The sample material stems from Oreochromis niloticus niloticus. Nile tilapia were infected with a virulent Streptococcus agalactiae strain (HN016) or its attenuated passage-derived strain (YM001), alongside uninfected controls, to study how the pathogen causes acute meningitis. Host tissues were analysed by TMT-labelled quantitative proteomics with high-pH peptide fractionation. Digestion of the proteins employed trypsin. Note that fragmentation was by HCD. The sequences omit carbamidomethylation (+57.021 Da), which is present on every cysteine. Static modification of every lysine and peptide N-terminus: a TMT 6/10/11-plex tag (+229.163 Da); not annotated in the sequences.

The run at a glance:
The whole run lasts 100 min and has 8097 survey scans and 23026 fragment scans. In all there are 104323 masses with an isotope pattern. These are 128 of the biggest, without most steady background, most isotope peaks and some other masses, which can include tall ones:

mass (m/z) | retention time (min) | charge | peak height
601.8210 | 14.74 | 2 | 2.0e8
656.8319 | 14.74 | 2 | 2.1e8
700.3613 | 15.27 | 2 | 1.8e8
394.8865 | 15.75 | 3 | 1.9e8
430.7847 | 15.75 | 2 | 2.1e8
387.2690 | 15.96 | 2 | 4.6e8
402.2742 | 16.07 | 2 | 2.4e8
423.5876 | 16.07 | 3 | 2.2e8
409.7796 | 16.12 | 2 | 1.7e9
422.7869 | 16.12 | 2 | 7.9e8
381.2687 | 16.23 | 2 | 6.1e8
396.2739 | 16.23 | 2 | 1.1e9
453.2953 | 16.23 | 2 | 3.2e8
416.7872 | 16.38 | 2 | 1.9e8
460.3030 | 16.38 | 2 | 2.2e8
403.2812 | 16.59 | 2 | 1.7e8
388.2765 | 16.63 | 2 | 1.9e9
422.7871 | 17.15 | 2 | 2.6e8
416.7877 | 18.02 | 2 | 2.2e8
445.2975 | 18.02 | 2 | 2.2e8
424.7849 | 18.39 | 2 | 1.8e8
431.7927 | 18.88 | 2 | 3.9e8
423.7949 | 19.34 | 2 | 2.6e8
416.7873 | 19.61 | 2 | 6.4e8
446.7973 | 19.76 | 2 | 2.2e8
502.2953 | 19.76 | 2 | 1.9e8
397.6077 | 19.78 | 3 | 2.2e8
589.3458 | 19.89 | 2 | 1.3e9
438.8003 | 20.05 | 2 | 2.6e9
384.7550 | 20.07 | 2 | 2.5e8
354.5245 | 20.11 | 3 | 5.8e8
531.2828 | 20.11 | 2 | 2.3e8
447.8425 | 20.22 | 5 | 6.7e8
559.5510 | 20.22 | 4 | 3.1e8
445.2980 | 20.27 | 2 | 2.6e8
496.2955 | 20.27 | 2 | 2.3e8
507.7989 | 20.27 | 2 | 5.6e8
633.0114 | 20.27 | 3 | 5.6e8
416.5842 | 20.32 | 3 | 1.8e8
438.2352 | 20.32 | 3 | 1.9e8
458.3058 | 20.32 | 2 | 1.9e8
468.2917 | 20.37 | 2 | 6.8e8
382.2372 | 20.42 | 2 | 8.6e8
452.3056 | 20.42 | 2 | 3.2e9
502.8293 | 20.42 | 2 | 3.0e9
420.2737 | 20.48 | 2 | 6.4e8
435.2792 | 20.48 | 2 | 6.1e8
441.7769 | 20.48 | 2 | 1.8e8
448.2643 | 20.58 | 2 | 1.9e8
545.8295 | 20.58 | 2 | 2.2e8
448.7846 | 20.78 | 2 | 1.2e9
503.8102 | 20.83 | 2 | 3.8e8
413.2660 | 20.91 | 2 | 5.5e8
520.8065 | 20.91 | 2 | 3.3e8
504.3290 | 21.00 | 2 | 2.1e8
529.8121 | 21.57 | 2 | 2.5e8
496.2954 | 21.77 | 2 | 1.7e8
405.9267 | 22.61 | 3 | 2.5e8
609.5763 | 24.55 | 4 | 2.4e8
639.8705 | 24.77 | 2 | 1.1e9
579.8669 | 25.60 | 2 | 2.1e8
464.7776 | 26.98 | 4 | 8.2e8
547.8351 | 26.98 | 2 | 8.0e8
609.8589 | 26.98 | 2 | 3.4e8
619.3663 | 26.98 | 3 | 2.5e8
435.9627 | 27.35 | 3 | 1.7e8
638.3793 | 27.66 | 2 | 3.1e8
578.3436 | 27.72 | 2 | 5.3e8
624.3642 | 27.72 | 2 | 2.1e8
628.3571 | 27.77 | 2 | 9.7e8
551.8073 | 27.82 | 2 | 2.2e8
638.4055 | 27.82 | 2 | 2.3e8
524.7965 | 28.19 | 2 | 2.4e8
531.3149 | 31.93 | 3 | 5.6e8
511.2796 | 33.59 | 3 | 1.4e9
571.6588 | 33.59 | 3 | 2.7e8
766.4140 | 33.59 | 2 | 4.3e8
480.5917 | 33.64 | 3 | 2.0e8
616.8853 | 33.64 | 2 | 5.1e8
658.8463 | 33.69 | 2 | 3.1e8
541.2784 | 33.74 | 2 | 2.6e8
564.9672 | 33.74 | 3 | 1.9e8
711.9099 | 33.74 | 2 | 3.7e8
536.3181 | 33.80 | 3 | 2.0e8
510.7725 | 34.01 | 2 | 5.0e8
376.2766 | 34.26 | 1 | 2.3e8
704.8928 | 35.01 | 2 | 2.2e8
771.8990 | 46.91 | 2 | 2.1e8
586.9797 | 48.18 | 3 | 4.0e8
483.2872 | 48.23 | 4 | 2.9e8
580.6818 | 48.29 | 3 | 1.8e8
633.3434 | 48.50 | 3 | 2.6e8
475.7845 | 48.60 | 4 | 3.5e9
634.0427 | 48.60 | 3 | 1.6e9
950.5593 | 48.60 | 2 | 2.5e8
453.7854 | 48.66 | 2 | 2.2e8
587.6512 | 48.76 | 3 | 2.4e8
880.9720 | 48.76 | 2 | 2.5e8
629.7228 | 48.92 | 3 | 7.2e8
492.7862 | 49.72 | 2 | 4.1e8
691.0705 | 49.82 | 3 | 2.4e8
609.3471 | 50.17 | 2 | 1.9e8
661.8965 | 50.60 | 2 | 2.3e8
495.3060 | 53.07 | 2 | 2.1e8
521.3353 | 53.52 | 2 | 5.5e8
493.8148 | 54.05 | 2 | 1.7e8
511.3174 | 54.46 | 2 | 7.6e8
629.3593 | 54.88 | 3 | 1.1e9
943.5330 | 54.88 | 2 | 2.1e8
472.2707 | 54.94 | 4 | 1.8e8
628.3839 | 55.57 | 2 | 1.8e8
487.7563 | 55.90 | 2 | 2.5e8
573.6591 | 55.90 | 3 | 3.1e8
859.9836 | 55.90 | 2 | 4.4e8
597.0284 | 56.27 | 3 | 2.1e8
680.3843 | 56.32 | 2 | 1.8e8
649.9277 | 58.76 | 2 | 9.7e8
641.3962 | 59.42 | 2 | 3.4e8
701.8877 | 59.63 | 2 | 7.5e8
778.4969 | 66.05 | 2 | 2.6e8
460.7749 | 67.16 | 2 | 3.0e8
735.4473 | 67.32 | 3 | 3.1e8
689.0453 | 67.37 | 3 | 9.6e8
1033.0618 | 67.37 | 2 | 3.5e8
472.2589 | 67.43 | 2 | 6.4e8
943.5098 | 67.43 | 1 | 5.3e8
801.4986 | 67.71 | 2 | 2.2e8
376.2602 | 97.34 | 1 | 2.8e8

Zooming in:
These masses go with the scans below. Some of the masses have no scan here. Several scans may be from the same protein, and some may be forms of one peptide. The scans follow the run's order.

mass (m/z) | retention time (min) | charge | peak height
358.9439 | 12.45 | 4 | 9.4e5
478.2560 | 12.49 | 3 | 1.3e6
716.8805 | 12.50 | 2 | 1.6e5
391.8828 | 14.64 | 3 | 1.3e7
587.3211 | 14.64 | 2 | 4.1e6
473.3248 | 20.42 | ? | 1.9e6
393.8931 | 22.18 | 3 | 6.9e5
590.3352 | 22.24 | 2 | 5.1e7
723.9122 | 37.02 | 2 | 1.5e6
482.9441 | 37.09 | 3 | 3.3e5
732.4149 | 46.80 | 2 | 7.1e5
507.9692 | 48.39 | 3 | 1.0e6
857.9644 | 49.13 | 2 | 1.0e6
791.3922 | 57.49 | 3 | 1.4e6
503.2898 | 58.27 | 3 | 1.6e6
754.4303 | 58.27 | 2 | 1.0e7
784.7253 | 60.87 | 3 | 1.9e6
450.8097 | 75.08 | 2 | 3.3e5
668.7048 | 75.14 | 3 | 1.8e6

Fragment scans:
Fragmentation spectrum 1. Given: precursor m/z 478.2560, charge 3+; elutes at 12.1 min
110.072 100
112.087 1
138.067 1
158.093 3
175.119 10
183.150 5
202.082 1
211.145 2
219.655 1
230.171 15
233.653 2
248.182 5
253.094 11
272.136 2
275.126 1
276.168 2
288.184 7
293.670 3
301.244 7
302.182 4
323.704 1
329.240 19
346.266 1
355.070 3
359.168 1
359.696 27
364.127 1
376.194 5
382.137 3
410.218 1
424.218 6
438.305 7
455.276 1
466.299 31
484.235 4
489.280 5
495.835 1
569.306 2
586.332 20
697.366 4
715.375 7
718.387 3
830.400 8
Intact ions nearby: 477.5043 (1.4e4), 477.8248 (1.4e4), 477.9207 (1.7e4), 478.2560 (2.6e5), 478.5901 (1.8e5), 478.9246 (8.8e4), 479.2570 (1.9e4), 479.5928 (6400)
Fragment ions: 175.119 -> y1, 376.194 -> y3, 489.280 -> y4, 586.332 -> y5, 293.670 -> y5(2+), 715.375 -> y6, 830.400 -> y7, 484.235 -> y8(2+), 329.240 -> b1, 466.299 -> b2, 233.653 -> b2(2+), 302.182 -> b3(2+), 718.387 -> b4, 359.696 -> b4(2+), 424.218 -> b5(2+), 158.093 -> y1-NH3, 272.136 -> y2-NH3, 359.168 -> y3-NH3, 569.306 -> y5-NH3, 697.366 -> y6-H2O, 301.244 -> a1, 438.305 -> a2, 183.150 -> int(PL-CO), 202.082 -> int(SN), 211.145 -> int(PL), 253.094 -> int(HD), 275.126 -> int(HH), 364.127 -> int(HDE-H2O), 382.137 -> int(HDE), 110.072 -> immonium H, 112.087 -> immonium R-NH3, 230.171 -> cleaved tag
Ranked matches:
1. VHHDEPLSNR, 99%

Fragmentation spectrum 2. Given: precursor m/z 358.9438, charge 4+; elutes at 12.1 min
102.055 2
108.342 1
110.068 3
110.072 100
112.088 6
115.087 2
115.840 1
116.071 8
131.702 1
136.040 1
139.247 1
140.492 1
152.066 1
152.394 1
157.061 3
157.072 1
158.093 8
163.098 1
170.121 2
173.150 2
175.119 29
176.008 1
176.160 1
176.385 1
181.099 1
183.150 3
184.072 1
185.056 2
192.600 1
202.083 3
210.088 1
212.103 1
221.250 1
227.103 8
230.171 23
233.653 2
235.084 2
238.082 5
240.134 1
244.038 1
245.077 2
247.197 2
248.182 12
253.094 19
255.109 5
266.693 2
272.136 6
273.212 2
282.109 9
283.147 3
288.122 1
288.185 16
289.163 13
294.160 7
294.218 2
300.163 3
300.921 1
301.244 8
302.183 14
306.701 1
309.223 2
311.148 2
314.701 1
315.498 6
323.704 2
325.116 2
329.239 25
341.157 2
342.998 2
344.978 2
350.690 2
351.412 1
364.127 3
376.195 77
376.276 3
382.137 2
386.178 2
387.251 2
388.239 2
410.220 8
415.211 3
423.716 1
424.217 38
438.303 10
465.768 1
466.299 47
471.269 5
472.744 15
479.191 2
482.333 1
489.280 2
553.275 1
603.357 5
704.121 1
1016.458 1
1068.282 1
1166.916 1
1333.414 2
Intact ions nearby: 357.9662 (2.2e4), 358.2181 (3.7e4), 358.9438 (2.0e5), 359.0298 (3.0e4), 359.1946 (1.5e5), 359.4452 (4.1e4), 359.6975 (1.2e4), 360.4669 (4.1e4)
Same neutral mass as scan 1, in a different charge state and at about the same time. Recurring here: scan 1's b1, b2, b2(2+), b3(2+), b5(2+), y1, y3 and y4.
Fragment ions: 175.119 -> y1, 289.163 -> y2, 376.195 -> y3, 489.280 -> y4, 329.239 -> b1, 466.299 -> b2, 233.653 -> b2(2+), 603.357 -> b3, 302.183 -> b3(2+), 240.134 -> b4(3+), 424.217 -> b5(2+), 283.147 -> b5(3+), 472.744 -> b6(2+), 315.498 -> b6(3+), 158.093 -> y1-NH3, 272.136 -> y2-NH3, 471.269 -> y4-H2O, 350.690 -> b4-H2O(2+), 415.211 -> b5-H2O(2+), 301.244 -> a1, 438.303 -> a2, 184.072 -> int(SN-H2O), 202.083 -> int(SN), 227.103 -> int(EP), 245.077 -> int(DE), 253.094 -> int(HD), 364.127 -> int(HDE-H2O), 382.137 -> int(HDE), 479.191 -> int(HDEP), 102.055 -> immonium E, 110.072 -> immonium H, 112.088 -> immonium R-NH3, 230.171 -> cleaved tag
Ranked matches:
1. VHHDEPLSNR, 99%

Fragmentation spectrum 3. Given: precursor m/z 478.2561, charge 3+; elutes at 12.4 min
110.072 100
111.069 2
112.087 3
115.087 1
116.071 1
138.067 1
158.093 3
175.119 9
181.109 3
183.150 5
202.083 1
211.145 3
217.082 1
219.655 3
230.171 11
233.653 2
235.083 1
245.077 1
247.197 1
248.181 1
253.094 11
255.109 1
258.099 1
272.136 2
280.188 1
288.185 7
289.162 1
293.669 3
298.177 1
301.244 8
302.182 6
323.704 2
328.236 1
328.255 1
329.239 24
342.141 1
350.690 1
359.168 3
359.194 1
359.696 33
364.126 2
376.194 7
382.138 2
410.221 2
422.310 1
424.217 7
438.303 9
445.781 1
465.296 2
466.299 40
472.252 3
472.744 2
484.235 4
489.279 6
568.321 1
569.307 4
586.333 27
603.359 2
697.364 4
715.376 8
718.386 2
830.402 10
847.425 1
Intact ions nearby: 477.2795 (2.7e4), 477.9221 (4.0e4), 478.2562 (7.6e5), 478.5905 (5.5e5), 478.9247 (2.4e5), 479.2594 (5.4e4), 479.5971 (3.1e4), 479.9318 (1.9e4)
Same precursor as scan 1 and at about the same time. Recurring here: scan 1's y1, y3, y4, y5, y5(2+), y6, y7 and y8(2+).
Fragment ions: 175.119 -> y1, 289.162 -> y2, 376.194 -> y3, 489.279 -> y4, 586.333 -> y5, 293.669 -> y5(2+), 715.376 -> y6, 830.402 -> y7, 484.235 -> y8(2+), 329.239 -> b1, 466.299 -> b2, 233.653 -> b2(2+), 603.359 -> b3, 302.182 -> b3(2+), 718.386 -> b4, 359.696 -> b4(2+), 847.425 -> b5, 424.217 -> b5(2+), 472.744 -> b6(2+), 158.093 -> y1-NH3, 272.136 -> y2-NH3, 359.168 -> y3-NH3, 568.321 -> y5-H2O, 569.307 -> y5-NH3, 697.364 -> y6-H2O, 350.690 -> b4-H2O(2+), 301.244 -> a1, 438.303 -> a2, 472.252 -> parent-H2O(3+), 183.150 -> int(PL-CO), 202.083 -> int(SN), 211.145 -> int(PL), 217.082 -> int(DE-CO), 245.077 -> int(DE), 253.094 -> int(HD), 298.177 -> int(PLS), 364.126 -> int(HDE-H2O), 382.138 -> int(HDE), 110.072 -> immonium H, 112.087 -> immonium R-NH3, 230.171 -> cleaved tag
Ranked matches:
1. VHHDEPLSNR, 99%

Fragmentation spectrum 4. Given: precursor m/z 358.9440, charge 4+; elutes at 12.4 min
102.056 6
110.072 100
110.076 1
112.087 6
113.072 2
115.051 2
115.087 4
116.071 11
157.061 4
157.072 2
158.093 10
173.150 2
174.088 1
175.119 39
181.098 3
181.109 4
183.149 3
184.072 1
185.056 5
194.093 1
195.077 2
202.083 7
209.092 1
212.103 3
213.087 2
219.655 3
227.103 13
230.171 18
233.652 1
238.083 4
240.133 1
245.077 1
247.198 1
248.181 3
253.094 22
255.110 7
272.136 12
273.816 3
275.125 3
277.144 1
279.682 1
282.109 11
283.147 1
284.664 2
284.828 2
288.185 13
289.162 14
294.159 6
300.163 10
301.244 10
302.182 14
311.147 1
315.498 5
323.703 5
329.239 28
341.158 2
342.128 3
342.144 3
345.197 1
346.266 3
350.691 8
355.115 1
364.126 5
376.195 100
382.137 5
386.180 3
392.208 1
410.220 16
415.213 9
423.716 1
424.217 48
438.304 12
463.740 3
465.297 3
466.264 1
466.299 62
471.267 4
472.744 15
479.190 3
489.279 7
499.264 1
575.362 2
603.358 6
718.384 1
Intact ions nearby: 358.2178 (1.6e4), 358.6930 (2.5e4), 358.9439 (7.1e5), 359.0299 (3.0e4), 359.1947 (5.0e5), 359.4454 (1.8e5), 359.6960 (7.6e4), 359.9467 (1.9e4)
The same neutral mass as scan 3, in a different charge state and at about the same time. Shared peaks include that scan's b3(2+), b4, b5(2+), b6(2+), y1, y2, y3 and y4.
Fragment ions: 175.119 -> y1, 289.162 -> y2, 376.195 -> y3, 489.279 -> y4, 329.239 -> b1, 466.299 -> b2, 233.652 -> b2(2+), 603.358 -> b3, 302.182 -> b3(2+), 718.384 -> b4, 240.133 -> b4(3+), 424.217 -> b5(2+), 283.147 -> b5(3+), 472.744 -> b6(2+), 315.498 -> b6(3+), 158.093 -> y1-NH3, 272.136 -> y2-NH3, 471.267 -> y4-H2O, 284.664 -> y5-H2O(2+), 350.691 -> b4-H2O(2+), 415.213 -> b5-H2O(2+), 463.740 -> b6-H2O(2+), 301.244 -> a1, 438.304 -> a2, 575.362 -> a3, 174.088 -> int(SN-CO), 184.072 -> int(SN-H2O), 202.083 -> int(SN), 209.092 -> int(EP-H2O), 227.103 -> int(EP), 245.077 -> int(DE), 253.094 -> int(HD), 275.125 -> int(HH), 342.128 -> int(DEP), 364.126 -> int(HDE-H2O), 382.137 -> int(HDE), 479.190 -> int(HDEP), 102.056 -> immonium E, 110.072 -> immonium H, 112.087 -> immonium R-NH3, 230.171 -> cleaved tag
Ranked matches:
1. VHHDEPLSNR, 99%

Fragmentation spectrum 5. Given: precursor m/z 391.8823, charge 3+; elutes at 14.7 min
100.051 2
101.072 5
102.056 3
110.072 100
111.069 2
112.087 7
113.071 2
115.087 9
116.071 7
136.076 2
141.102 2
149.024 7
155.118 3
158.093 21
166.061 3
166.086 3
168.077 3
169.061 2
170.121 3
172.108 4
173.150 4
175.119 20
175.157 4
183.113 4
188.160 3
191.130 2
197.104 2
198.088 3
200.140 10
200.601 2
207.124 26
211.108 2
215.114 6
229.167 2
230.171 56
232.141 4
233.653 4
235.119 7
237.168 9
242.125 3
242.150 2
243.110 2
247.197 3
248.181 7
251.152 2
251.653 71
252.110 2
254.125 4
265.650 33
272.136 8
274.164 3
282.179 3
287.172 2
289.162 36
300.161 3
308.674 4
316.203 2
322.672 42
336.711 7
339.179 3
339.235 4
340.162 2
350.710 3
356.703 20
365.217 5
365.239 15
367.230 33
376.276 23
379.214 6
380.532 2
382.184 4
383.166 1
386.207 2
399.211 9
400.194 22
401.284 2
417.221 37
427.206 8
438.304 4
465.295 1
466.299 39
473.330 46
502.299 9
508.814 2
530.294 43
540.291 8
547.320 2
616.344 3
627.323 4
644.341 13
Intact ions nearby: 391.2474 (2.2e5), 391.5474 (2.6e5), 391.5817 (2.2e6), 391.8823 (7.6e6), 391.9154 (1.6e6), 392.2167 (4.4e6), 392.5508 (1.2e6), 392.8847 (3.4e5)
Fragment ions: 175.119 -> y1, 232.141 -> y2, 289.162 -> y3, 417.221 -> y4, 530.294 -> b2, 265.650 -> b2(2+), 644.341 -> b3, 322.672 -> b3(2+), 379.214 -> b4(2+), 158.093 -> y1-NH3, 215.114 -> y2-NH3, 272.136 -> y3-NH3, 399.211 -> y4-H2O, 400.194 -> y4-NH3, 200.601 -> y4-NH3(2+), 627.323 -> y6-NH3, 365.239 -> a1, 502.299 -> a2, 616.344 -> a3, 386.207 -> parent-NH3(3+), 242.150 -> int(IQ), 243.110 -> int(QGG), 252.110 -> int(HN), 101.072 -> immonium Q, 110.072 -> immonium H, 112.087 -> immonium R-NH3, 136.076 -> immonium Y, 230.171 -> cleaved tag
Ranked matches:
1. YHNIQGGR, 98%

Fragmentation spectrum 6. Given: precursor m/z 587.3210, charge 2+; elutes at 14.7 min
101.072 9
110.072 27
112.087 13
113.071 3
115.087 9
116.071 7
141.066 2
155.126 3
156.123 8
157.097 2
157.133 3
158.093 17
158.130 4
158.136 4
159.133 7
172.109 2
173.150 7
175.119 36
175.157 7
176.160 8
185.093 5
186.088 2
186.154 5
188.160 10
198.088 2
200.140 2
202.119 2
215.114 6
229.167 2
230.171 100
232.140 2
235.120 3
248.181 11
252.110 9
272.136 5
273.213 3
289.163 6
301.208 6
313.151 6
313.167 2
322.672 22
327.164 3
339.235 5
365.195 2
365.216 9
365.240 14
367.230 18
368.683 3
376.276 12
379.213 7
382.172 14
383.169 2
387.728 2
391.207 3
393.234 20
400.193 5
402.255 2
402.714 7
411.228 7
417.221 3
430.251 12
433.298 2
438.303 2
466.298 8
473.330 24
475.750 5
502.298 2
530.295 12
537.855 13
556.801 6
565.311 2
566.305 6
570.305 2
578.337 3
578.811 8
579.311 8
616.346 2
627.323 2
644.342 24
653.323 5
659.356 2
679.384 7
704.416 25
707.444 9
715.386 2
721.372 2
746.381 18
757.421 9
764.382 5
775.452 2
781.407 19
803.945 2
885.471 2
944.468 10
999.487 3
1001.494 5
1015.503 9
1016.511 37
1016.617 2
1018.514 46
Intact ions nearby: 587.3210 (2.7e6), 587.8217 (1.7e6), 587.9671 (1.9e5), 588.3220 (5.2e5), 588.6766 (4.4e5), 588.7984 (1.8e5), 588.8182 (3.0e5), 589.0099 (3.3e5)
Same neutral mass as scan 5, at another charge and at about the same time. Recurring here: scan 5's b2, b3, b4(2+), y1, y2, y3 and y4.
Fragment ions: 175.119 -> y1, 232.140 -> y2, 289.163 -> y3, 417.221 -> y4, 781.407 -> y7, 391.207 -> y7(2+), 393.234 -> b1, 530.295 -> b2, 644.342 -> b3, 757.421 -> b4, 379.213 -> b4(2+), 885.471 -> b5, 158.093 -> y1-NH3, 215.114 -> y2-NH3, 272.136 -> y3-NH3, 400.193 -> y4-NH3, 627.323 -> y6-NH3, 764.382 -> y7-NH3, 365.240 -> a1, 502.298 -> a2, 616.346 -> a3, 578.811 -> parent-NH3(2+), 365.195 -> int(HNI), 101.072 -> immonium Q, 110.072 -> immonium H, 112.087 -> immonium R-NH3, 230.171 -> cleaved tag, 579.311 -> parent-NH3(2+) iso1
Ranked matches:
1. YHNIQGGR, 99%

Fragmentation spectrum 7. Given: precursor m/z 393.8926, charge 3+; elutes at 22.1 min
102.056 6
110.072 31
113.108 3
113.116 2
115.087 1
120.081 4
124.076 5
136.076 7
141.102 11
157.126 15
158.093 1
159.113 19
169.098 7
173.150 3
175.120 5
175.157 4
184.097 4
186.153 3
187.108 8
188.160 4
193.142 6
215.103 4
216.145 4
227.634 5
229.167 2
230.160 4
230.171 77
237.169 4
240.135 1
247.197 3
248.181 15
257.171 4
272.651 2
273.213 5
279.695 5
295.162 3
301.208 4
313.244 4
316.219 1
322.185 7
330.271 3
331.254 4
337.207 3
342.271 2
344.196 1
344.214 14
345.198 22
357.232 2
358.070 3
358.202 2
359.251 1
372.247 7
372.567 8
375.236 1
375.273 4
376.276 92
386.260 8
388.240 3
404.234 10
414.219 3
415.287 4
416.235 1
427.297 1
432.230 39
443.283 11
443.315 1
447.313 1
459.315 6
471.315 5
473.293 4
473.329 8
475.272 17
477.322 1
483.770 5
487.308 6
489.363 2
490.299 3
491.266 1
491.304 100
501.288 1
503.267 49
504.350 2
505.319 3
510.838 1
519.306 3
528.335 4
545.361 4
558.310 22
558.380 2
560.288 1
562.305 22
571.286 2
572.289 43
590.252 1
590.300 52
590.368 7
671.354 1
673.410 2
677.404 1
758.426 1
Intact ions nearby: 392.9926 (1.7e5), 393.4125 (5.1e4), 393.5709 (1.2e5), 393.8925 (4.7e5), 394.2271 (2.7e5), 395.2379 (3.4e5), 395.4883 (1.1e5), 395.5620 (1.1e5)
Fragment ions: 376.276 -> y1, 491.304 -> y2, 590.368 -> y3, 677.404 -> y4, 345.198 -> b1, 432.230 -> b2, 503.267 -> b3, 590.300 -> b4, 359.251 -> y1-NH3, 473.293 -> y2-H2O, 414.219 -> b2-H2O, 572.289 -> b4-H2O, 671.354 -> b5-H2O, 404.234 -> a2, 475.272 -> a3, 562.305 -> a4, 159.113 -> int(SV-CO), 169.098 -> int(SV-H2O), 187.108 -> int(SV), 215.103 -> int(VD), 230.171 -> cleaved tag
Ranked matches:
1. DSASVDK, 99%

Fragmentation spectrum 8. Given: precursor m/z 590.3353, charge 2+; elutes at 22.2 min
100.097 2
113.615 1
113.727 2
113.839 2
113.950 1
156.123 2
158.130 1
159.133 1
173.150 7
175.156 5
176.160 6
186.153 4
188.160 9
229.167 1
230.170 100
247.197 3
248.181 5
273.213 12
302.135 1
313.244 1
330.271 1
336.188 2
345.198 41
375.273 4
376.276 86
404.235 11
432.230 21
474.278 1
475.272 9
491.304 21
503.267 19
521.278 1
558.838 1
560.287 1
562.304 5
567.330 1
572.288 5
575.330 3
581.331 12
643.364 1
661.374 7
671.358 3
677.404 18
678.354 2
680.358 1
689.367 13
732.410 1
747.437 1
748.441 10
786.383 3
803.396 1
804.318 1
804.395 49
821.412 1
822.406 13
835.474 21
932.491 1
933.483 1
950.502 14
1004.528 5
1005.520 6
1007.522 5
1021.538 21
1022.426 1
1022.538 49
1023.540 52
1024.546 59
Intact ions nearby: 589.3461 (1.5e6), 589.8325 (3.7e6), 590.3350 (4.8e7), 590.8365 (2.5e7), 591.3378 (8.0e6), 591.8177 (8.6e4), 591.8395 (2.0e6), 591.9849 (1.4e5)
The same neutral mass as scan 7, at another charge and at about the same time. The peaks in common include that scan's b1, b2, b3, y1, y2 and y4.
Fragment ions: 376.276 -> y1, 491.304 -> y2, 677.404 -> y4, 748.441 -> y5, 835.474 -> y6, 345.198 -> b1, 432.230 -> b2, 503.267 -> b3, 689.367 -> b5, 804.395 -> b6, 474.278 -> y2-NH3, 572.288 -> b4-H2O, 671.358 -> b5-H2O, 786.383 -> b6-H2O, 404.235 -> a2, 475.272 -> a3, 661.374 -> a5, 581.331 -> parent-H2O(2+), 302.135 -> int(SVD), 230.170 -> cleaved tag
Ranked matches:
1. DSASVDK, 95%

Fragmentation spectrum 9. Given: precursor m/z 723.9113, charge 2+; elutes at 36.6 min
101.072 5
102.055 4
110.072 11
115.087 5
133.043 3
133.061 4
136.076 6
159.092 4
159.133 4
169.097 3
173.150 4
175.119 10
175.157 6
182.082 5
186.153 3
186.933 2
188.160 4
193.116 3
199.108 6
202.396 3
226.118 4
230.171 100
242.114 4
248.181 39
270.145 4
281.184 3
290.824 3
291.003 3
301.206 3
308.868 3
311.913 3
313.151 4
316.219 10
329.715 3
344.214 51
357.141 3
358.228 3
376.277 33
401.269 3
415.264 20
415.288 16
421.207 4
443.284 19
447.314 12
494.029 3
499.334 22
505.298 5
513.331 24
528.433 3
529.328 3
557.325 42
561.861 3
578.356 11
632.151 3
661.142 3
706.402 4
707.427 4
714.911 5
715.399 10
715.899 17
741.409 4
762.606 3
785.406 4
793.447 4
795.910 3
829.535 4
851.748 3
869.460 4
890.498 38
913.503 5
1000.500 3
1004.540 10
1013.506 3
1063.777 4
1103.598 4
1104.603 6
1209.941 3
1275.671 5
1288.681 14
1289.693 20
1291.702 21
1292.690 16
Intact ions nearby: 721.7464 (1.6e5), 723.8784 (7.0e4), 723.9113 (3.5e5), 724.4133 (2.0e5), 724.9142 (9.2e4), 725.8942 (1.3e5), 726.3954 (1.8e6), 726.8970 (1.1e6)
Fragment ions: 376.277 -> y1, 447.314 -> y2, 578.356 -> y3, 793.447 -> y5, 890.498 -> y6, 1004.540 -> y7, 1103.598 -> y8, 344.214 -> b1, 443.284 -> b2, 557.325 -> b3, 741.409 -> b5, 869.460 -> b6, 1000.500 -> b7, 316.219 -> a1, 415.288 -> a2, 529.328 -> a3, 714.911 -> parent-H2O(2+), 715.399 -> parent-NH3(2+), 313.151 -> int(PSQ), 101.072 -> immonium Q, 230.171 -> cleaved tag, 715.899 -> parent-NH3(2+) iso1
Ranked matches:
1. NVNPSQMAK, 99%

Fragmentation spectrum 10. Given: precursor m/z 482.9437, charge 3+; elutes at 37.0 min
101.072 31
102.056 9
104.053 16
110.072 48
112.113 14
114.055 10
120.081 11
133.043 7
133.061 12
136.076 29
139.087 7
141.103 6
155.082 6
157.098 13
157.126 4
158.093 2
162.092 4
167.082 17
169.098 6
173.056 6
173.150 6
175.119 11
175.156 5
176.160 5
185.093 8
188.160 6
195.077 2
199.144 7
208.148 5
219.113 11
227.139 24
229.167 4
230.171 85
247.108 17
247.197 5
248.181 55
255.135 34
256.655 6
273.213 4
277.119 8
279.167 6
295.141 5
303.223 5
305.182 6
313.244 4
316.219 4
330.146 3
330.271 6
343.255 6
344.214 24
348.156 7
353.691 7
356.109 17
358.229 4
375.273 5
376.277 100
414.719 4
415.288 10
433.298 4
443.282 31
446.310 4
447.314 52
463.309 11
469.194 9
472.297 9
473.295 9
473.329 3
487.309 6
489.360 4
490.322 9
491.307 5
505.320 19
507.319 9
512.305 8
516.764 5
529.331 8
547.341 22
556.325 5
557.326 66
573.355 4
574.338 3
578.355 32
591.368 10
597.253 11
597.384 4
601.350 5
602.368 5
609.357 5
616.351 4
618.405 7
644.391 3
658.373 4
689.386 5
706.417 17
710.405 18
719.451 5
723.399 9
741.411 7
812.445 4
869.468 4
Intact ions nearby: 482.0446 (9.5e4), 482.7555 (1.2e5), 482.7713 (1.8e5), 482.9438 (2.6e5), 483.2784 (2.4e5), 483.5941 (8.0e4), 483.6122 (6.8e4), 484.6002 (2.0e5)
Same neutral mass as scan 9, in a different charge state and at about the same time. The peaks in common include that scan's b1, b2, b3, b5, b6, y1, y2 and y3.
Fragment ions: 376.277 -> y1, 447.314 -> y2, 578.355 -> y3, 706.417 -> y4, 344.214 -> b1, 443.282 -> b2, 557.326 -> b3, 741.411 -> b5, 869.468 -> b6, 689.386 -> y4-NH3, 723.399 -> b5-H2O, 316.219 -> a1, 415.288 -> a2, 529.331 -> a3, 101.072 -> immonium Q, 104.053 -> immonium M, 230.171 -> cleaved tag
Ranked matches:
1. NVNPSQMAK, 99%

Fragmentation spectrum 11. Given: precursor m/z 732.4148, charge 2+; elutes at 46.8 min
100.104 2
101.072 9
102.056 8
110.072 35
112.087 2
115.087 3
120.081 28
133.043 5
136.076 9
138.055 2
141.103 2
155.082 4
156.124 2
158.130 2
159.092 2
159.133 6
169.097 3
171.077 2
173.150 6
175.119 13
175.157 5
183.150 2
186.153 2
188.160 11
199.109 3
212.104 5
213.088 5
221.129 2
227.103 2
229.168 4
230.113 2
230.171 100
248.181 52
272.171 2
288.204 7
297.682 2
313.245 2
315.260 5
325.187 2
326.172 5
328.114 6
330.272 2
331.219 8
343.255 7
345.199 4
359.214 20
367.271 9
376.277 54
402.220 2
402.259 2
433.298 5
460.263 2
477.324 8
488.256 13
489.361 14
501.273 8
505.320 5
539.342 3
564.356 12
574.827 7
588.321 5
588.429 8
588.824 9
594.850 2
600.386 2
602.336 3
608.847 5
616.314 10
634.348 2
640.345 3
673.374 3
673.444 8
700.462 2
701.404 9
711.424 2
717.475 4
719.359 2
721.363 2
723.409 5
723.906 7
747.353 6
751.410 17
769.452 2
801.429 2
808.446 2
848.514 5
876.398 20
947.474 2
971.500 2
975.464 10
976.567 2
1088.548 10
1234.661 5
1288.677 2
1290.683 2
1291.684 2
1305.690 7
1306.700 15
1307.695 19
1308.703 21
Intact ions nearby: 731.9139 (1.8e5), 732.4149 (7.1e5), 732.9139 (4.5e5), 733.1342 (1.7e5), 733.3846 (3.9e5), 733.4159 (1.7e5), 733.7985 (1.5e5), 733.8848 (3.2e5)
Fragment ions: 376.277 -> y1, 489.361 -> y2, 588.429 -> y3, 717.475 -> y4, 848.514 -> y5, 976.567 -> y6, 359.214 -> b1, 488.256 -> b2, 616.314 -> b3, 747.353 -> b4, 876.398 -> b5, 975.464 -> b6, 1088.548 -> b7, 331.219 -> a1, 460.263 -> a2, 588.321 -> a3, 719.359 -> a4, 947.474 -> a6, 723.409 -> parent-H2O(2+), 723.906 -> parent-NH3(2+), 101.072 -> immonium Q, 102.056 -> immonium E, 230.171 -> cleaved tag
Ranked matches:
1. EEQMEVIK, 99%

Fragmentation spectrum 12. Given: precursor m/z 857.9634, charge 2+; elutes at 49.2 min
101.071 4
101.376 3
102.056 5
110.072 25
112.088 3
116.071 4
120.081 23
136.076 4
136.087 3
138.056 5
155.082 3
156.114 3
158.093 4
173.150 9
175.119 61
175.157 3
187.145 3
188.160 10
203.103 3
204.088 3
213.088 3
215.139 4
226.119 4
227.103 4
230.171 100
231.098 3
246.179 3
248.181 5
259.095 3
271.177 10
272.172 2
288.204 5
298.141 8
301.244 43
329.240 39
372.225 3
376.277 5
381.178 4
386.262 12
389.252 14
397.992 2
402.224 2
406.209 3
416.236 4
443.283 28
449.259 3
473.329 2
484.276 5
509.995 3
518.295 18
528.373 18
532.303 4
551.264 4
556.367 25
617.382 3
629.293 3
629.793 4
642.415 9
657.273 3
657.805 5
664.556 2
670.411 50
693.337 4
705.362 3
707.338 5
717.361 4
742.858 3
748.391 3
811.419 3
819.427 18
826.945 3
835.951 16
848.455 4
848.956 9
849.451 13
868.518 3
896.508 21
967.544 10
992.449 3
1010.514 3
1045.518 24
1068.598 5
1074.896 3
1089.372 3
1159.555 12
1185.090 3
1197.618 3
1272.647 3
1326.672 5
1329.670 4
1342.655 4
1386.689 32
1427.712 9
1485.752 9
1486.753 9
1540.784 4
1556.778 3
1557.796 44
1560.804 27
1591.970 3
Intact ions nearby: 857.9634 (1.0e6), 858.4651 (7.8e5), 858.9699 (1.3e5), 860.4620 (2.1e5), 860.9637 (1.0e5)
Fragment ions: 175.119 -> y1, 288.204 -> y2, 389.252 -> y3, 518.295 -> y4, 748.391 -> y6, 819.427 -> y7, 1045.518 -> y9, 1159.555 -> y10, 1272.647 -> y11, 1329.670 -> y12, 1386.689 -> y13, 329.240 -> b1, 386.262 -> b2, 443.283 -> b3, 556.367 -> b4, 670.411 -> b5, 896.508 -> b7, 967.544 -> b8, 1068.598 -> b9, 1326.672 -> b11, 158.093 -> y1-NH3, 271.177 -> y2-NH3, 372.225 -> y3-NH3, 301.244 -> a1, 528.373 -> a4, 642.415 -> a5, 848.956 -> parent-H2O(2+), 849.451 -> parent-NH3(2+), 187.145 -> int(TI-CO), 203.103 -> int(TE-CO), 213.088 -> int(TE-H2O), 215.139 -> int(TI), 227.103 -> int(PE), 231.098 -> int(TE), 259.095 -> int(EE), 298.141 -> int(PEA), 657.273 -> int(PEATEE), 102.056 -> immonium E, 112.088 -> immonium R-NH3, 230.171 -> cleaved tag
Ranked matches:
1. VGGLNPEATEETIR, 99%

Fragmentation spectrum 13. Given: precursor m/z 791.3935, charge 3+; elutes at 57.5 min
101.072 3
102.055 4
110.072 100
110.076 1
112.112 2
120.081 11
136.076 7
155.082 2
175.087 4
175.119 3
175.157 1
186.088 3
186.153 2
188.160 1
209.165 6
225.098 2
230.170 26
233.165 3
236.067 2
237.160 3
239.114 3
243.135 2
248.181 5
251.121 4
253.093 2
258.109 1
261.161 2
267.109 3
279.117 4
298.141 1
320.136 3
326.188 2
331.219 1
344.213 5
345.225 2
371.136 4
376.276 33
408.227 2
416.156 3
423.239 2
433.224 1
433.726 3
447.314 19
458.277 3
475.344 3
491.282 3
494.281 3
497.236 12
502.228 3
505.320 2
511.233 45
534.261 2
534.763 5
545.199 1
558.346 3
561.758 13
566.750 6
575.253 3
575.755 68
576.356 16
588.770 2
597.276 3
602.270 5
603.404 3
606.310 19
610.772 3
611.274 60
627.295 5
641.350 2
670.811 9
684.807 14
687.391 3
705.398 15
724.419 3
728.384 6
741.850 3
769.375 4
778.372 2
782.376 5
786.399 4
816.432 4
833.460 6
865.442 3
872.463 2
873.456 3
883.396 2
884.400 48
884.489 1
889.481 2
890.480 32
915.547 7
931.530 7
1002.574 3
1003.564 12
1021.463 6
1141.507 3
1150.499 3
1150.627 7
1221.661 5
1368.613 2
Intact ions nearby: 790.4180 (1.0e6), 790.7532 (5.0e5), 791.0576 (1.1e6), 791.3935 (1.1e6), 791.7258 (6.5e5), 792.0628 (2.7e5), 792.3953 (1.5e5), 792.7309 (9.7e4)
Fragment ions: 376.276 -> y1, 447.314 -> y2, 576.356 -> y3, 705.398 -> y4, 833.460 -> y5, 890.480 -> y6, 1003.564 -> y7, 1150.627 -> y8, 1221.661 -> y9, 344.213 -> b1, 491.282 -> b2, 606.310 -> b3, 769.375 -> b4, 884.400 -> b5, 1021.463 -> b6, 511.233 -> b6(2+), 1150.499 -> b7, 575.755 -> b7(2+), 611.274 -> b8(2+), 1368.613 -> b9, 684.807 -> b9(2+), 558.346 -> y3-H2O, 687.391 -> y4-H2O, 816.432 -> y5-NH3, 408.227 -> y5-H2O(2+), 872.463 -> y6-H2O, 873.456 -> y6-NH3, 502.228 -> b6-H2O(2+), 566.750 -> b7-H2O(2+), 602.270 -> b8-H2O(2+), 186.088 -> int(GQ), 225.098 -> int(DH-CO), 233.165 -> int(FL-CO), 239.114 -> int(HE-CO), 253.093 -> int(DH), 258.109 -> int(QE), 261.161 -> int(FL), 267.109 -> int(HE), 416.156 -> int(YDH), 545.199 -> int(YDHE), 101.072 -> immonium Q, 102.055 -> immonium E, 110.072 -> immonium H, 120.081 -> immonium F, 136.076 -> immonium Y, 230.170 -> cleaved tag
Ranked matches:
1. NFDYDHEAFLGQEEAK as its M+1 isotope, 99%

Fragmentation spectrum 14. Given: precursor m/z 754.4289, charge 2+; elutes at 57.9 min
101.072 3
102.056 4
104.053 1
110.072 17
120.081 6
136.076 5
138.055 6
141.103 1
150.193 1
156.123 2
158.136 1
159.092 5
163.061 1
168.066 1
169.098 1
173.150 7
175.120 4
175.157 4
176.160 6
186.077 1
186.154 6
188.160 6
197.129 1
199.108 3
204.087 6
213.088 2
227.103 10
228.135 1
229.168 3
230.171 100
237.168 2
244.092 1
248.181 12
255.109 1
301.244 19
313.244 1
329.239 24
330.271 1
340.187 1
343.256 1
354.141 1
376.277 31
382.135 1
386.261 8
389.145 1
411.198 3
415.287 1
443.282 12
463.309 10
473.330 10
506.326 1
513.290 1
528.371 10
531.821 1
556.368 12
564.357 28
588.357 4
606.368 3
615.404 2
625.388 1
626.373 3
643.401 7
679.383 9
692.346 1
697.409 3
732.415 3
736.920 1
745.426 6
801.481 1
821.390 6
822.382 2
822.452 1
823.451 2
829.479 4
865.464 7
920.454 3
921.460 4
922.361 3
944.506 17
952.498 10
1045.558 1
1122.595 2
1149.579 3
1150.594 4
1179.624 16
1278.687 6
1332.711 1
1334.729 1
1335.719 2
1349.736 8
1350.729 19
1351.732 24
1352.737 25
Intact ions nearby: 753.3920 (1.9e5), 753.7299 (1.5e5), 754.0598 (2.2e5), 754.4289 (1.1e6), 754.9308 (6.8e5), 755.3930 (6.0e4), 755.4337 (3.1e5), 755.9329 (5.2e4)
Fragment ions: 376.277 -> y1, 463.309 -> y2, 564.357 -> y3, 679.383 -> y4, 865.464 -> y5, 952.498 -> y6, 1122.595 -> y8, 1179.624 -> y9, 329.239 -> b1, 386.261 -> b2, 443.282 -> b3, 556.368 -> b4, 643.401 -> b5, 829.479 -> b6, 944.506 -> b7, 1045.558 -> b8, 625.388 -> b5-H2O, 301.244 -> a1, 415.287 -> a3, 528.371 -> a4, 615.404 -> a5, 801.481 -> a6, 745.426 -> parent-H2O(2+), 228.135 -> int(GGL), 389.145 -> int(SWD), 159.092 -> immonium W, 230.171 -> cleaved tag
Ranked matches:
1. VGGLSWDTSK, 99%

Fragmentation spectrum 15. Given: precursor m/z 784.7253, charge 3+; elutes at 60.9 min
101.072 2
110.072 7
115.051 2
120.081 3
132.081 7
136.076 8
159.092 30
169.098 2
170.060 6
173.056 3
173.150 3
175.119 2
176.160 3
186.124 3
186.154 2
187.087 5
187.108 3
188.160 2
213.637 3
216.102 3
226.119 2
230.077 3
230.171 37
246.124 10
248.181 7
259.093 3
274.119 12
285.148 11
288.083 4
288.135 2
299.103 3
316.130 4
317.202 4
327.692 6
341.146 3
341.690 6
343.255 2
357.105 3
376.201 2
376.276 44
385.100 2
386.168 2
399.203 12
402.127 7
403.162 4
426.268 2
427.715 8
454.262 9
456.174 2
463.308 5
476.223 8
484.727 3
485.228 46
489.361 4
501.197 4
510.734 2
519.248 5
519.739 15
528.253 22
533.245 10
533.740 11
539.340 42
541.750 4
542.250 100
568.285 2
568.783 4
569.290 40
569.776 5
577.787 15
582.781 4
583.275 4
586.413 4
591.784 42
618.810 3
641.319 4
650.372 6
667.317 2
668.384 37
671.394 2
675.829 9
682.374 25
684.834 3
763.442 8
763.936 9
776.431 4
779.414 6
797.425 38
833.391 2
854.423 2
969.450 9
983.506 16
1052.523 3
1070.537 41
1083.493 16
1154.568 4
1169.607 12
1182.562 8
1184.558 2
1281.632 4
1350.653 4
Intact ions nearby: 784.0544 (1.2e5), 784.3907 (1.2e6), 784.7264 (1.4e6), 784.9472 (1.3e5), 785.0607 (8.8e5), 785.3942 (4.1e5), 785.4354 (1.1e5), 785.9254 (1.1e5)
Fragment ions: 376.276 -> y1, 539.340 -> y2, 668.384 -> y3, 797.425 -> y4, 983.506 -> y5, 1070.537 -> y6, 1169.607 -> y7, 317.202 -> b1, 454.262 -> b2, 569.290 -> b3, 285.148 -> b3(2+), 682.374 -> b4, 341.690 -> b4(2+), 399.203 -> b5(2+), 854.423 -> b6, 427.715 -> b6(2+), 969.450 -> b7, 485.228 -> b7(2+), 1083.493 -> b8, 542.250 -> b8(2+), 1182.562 -> b9, 591.784 -> b9(2+), 1281.632 -> b10, 641.319 -> b10(2+), 684.834 -> b11(2+), 650.372 -> y3-H2O, 779.414 -> y4-H2O, 1052.523 -> y6-H2O, 476.223 -> b7-H2O(2+), 533.245 -> b8-H2O(2+), 533.740 -> b8-NH3(2+), 582.781 -> b9-H2O(2+), 583.275 -> b9-NH3(2+), 1350.653 -> b11-H2O, 675.829 -> b11-H2O(2+), 833.391 -> b13-H2O(2+), 426.268 -> a2, 1154.568 -> a9, 169.098 -> int(VS-H2O), 173.056 -> int(N(deam)G), 187.108 -> int(VS), 230.077 -> int(DN), 246.124 -> int(SW-CO), 259.093 -> int(EE), 274.119 -> int(SW), 288.083 -> int(N(deam)GD), 288.135 -> int(WE-CO), 316.130 -> int(WE), 386.168 -> int(GDNV), 402.127 -> int(N(deam)GDN), 403.162 -> int(SWE), 110.072 -> immonium H, 136.076 -> immonium Y, 159.092 -> immonium W, 230.171 -> cleaved tag
Ranked matches:
1. SHDLN(deam)GDNVVSWEEYK as its M+1 isotope, 90%

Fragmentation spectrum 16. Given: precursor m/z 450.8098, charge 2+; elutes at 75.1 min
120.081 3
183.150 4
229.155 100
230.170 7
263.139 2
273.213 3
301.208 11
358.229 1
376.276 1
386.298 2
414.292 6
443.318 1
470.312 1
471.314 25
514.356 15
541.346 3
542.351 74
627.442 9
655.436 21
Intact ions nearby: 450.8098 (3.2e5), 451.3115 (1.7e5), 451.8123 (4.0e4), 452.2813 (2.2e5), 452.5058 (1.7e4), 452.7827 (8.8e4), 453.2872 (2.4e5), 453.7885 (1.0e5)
Fragment ions: nothing assigned
Ranked matches: not identified

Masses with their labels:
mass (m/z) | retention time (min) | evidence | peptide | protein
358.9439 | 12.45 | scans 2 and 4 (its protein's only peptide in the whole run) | VHHDEPLSNR | calub (rests on one peptide)
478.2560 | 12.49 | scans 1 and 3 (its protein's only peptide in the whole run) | VHHDEPLSNR | calub (rests on one peptide)
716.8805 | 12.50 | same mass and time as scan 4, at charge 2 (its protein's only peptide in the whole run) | VHHDEPLSNR | calub (rests on one peptide)
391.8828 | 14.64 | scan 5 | YHNIQGGR | HNRNPAB
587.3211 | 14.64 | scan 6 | YHNIQGGR | HNRNPAB
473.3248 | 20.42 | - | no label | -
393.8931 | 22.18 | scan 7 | DSASVDK | HNRNPAB
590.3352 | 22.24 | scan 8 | DSASVDK | HNRNPAB
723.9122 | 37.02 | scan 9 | NVNPSQMAK | SRP54
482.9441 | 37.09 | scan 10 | NVNPSQMAK | SRP54
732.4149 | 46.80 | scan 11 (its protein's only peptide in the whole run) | EEQMEVIK | ING3 (rests on one peptide)
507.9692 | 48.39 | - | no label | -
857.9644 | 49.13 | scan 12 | VGGLNPEATEETIR | HNRNPAB
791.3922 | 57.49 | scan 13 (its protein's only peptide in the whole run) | NFDYDHEAFLGQEEAK as its M+1 isotope | calub (rests on one peptide)
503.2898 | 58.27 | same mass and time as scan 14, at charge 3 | VGGLSWDTSK | HNRNPAB
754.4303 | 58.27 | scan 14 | VGGLSWDTSK | HNRNPAB
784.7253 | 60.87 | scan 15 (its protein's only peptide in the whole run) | SHDLN(deam)GDNVVSWEEYK as its M+1 isotope | calub (rests on one peptide)
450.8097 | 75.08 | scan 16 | no label | -
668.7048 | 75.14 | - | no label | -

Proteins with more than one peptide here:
- Scans 1, 2, 3, 4, 13 and 15: 3 peptides of Calumenin b (calub, I3KCN5). These scans cover residues 31-40, 47-62 and 118-133 of its 318 residues.
- Scans 5, 6, 7, 8, 12 and 14: 4 peptides of Heterogeneous nuclear ribonucleoprotein A/B (HNRNPAB, I3K6A0). These scans cover residues 60-69, 106-112, 144-157 and 202-209 of its 315 residues.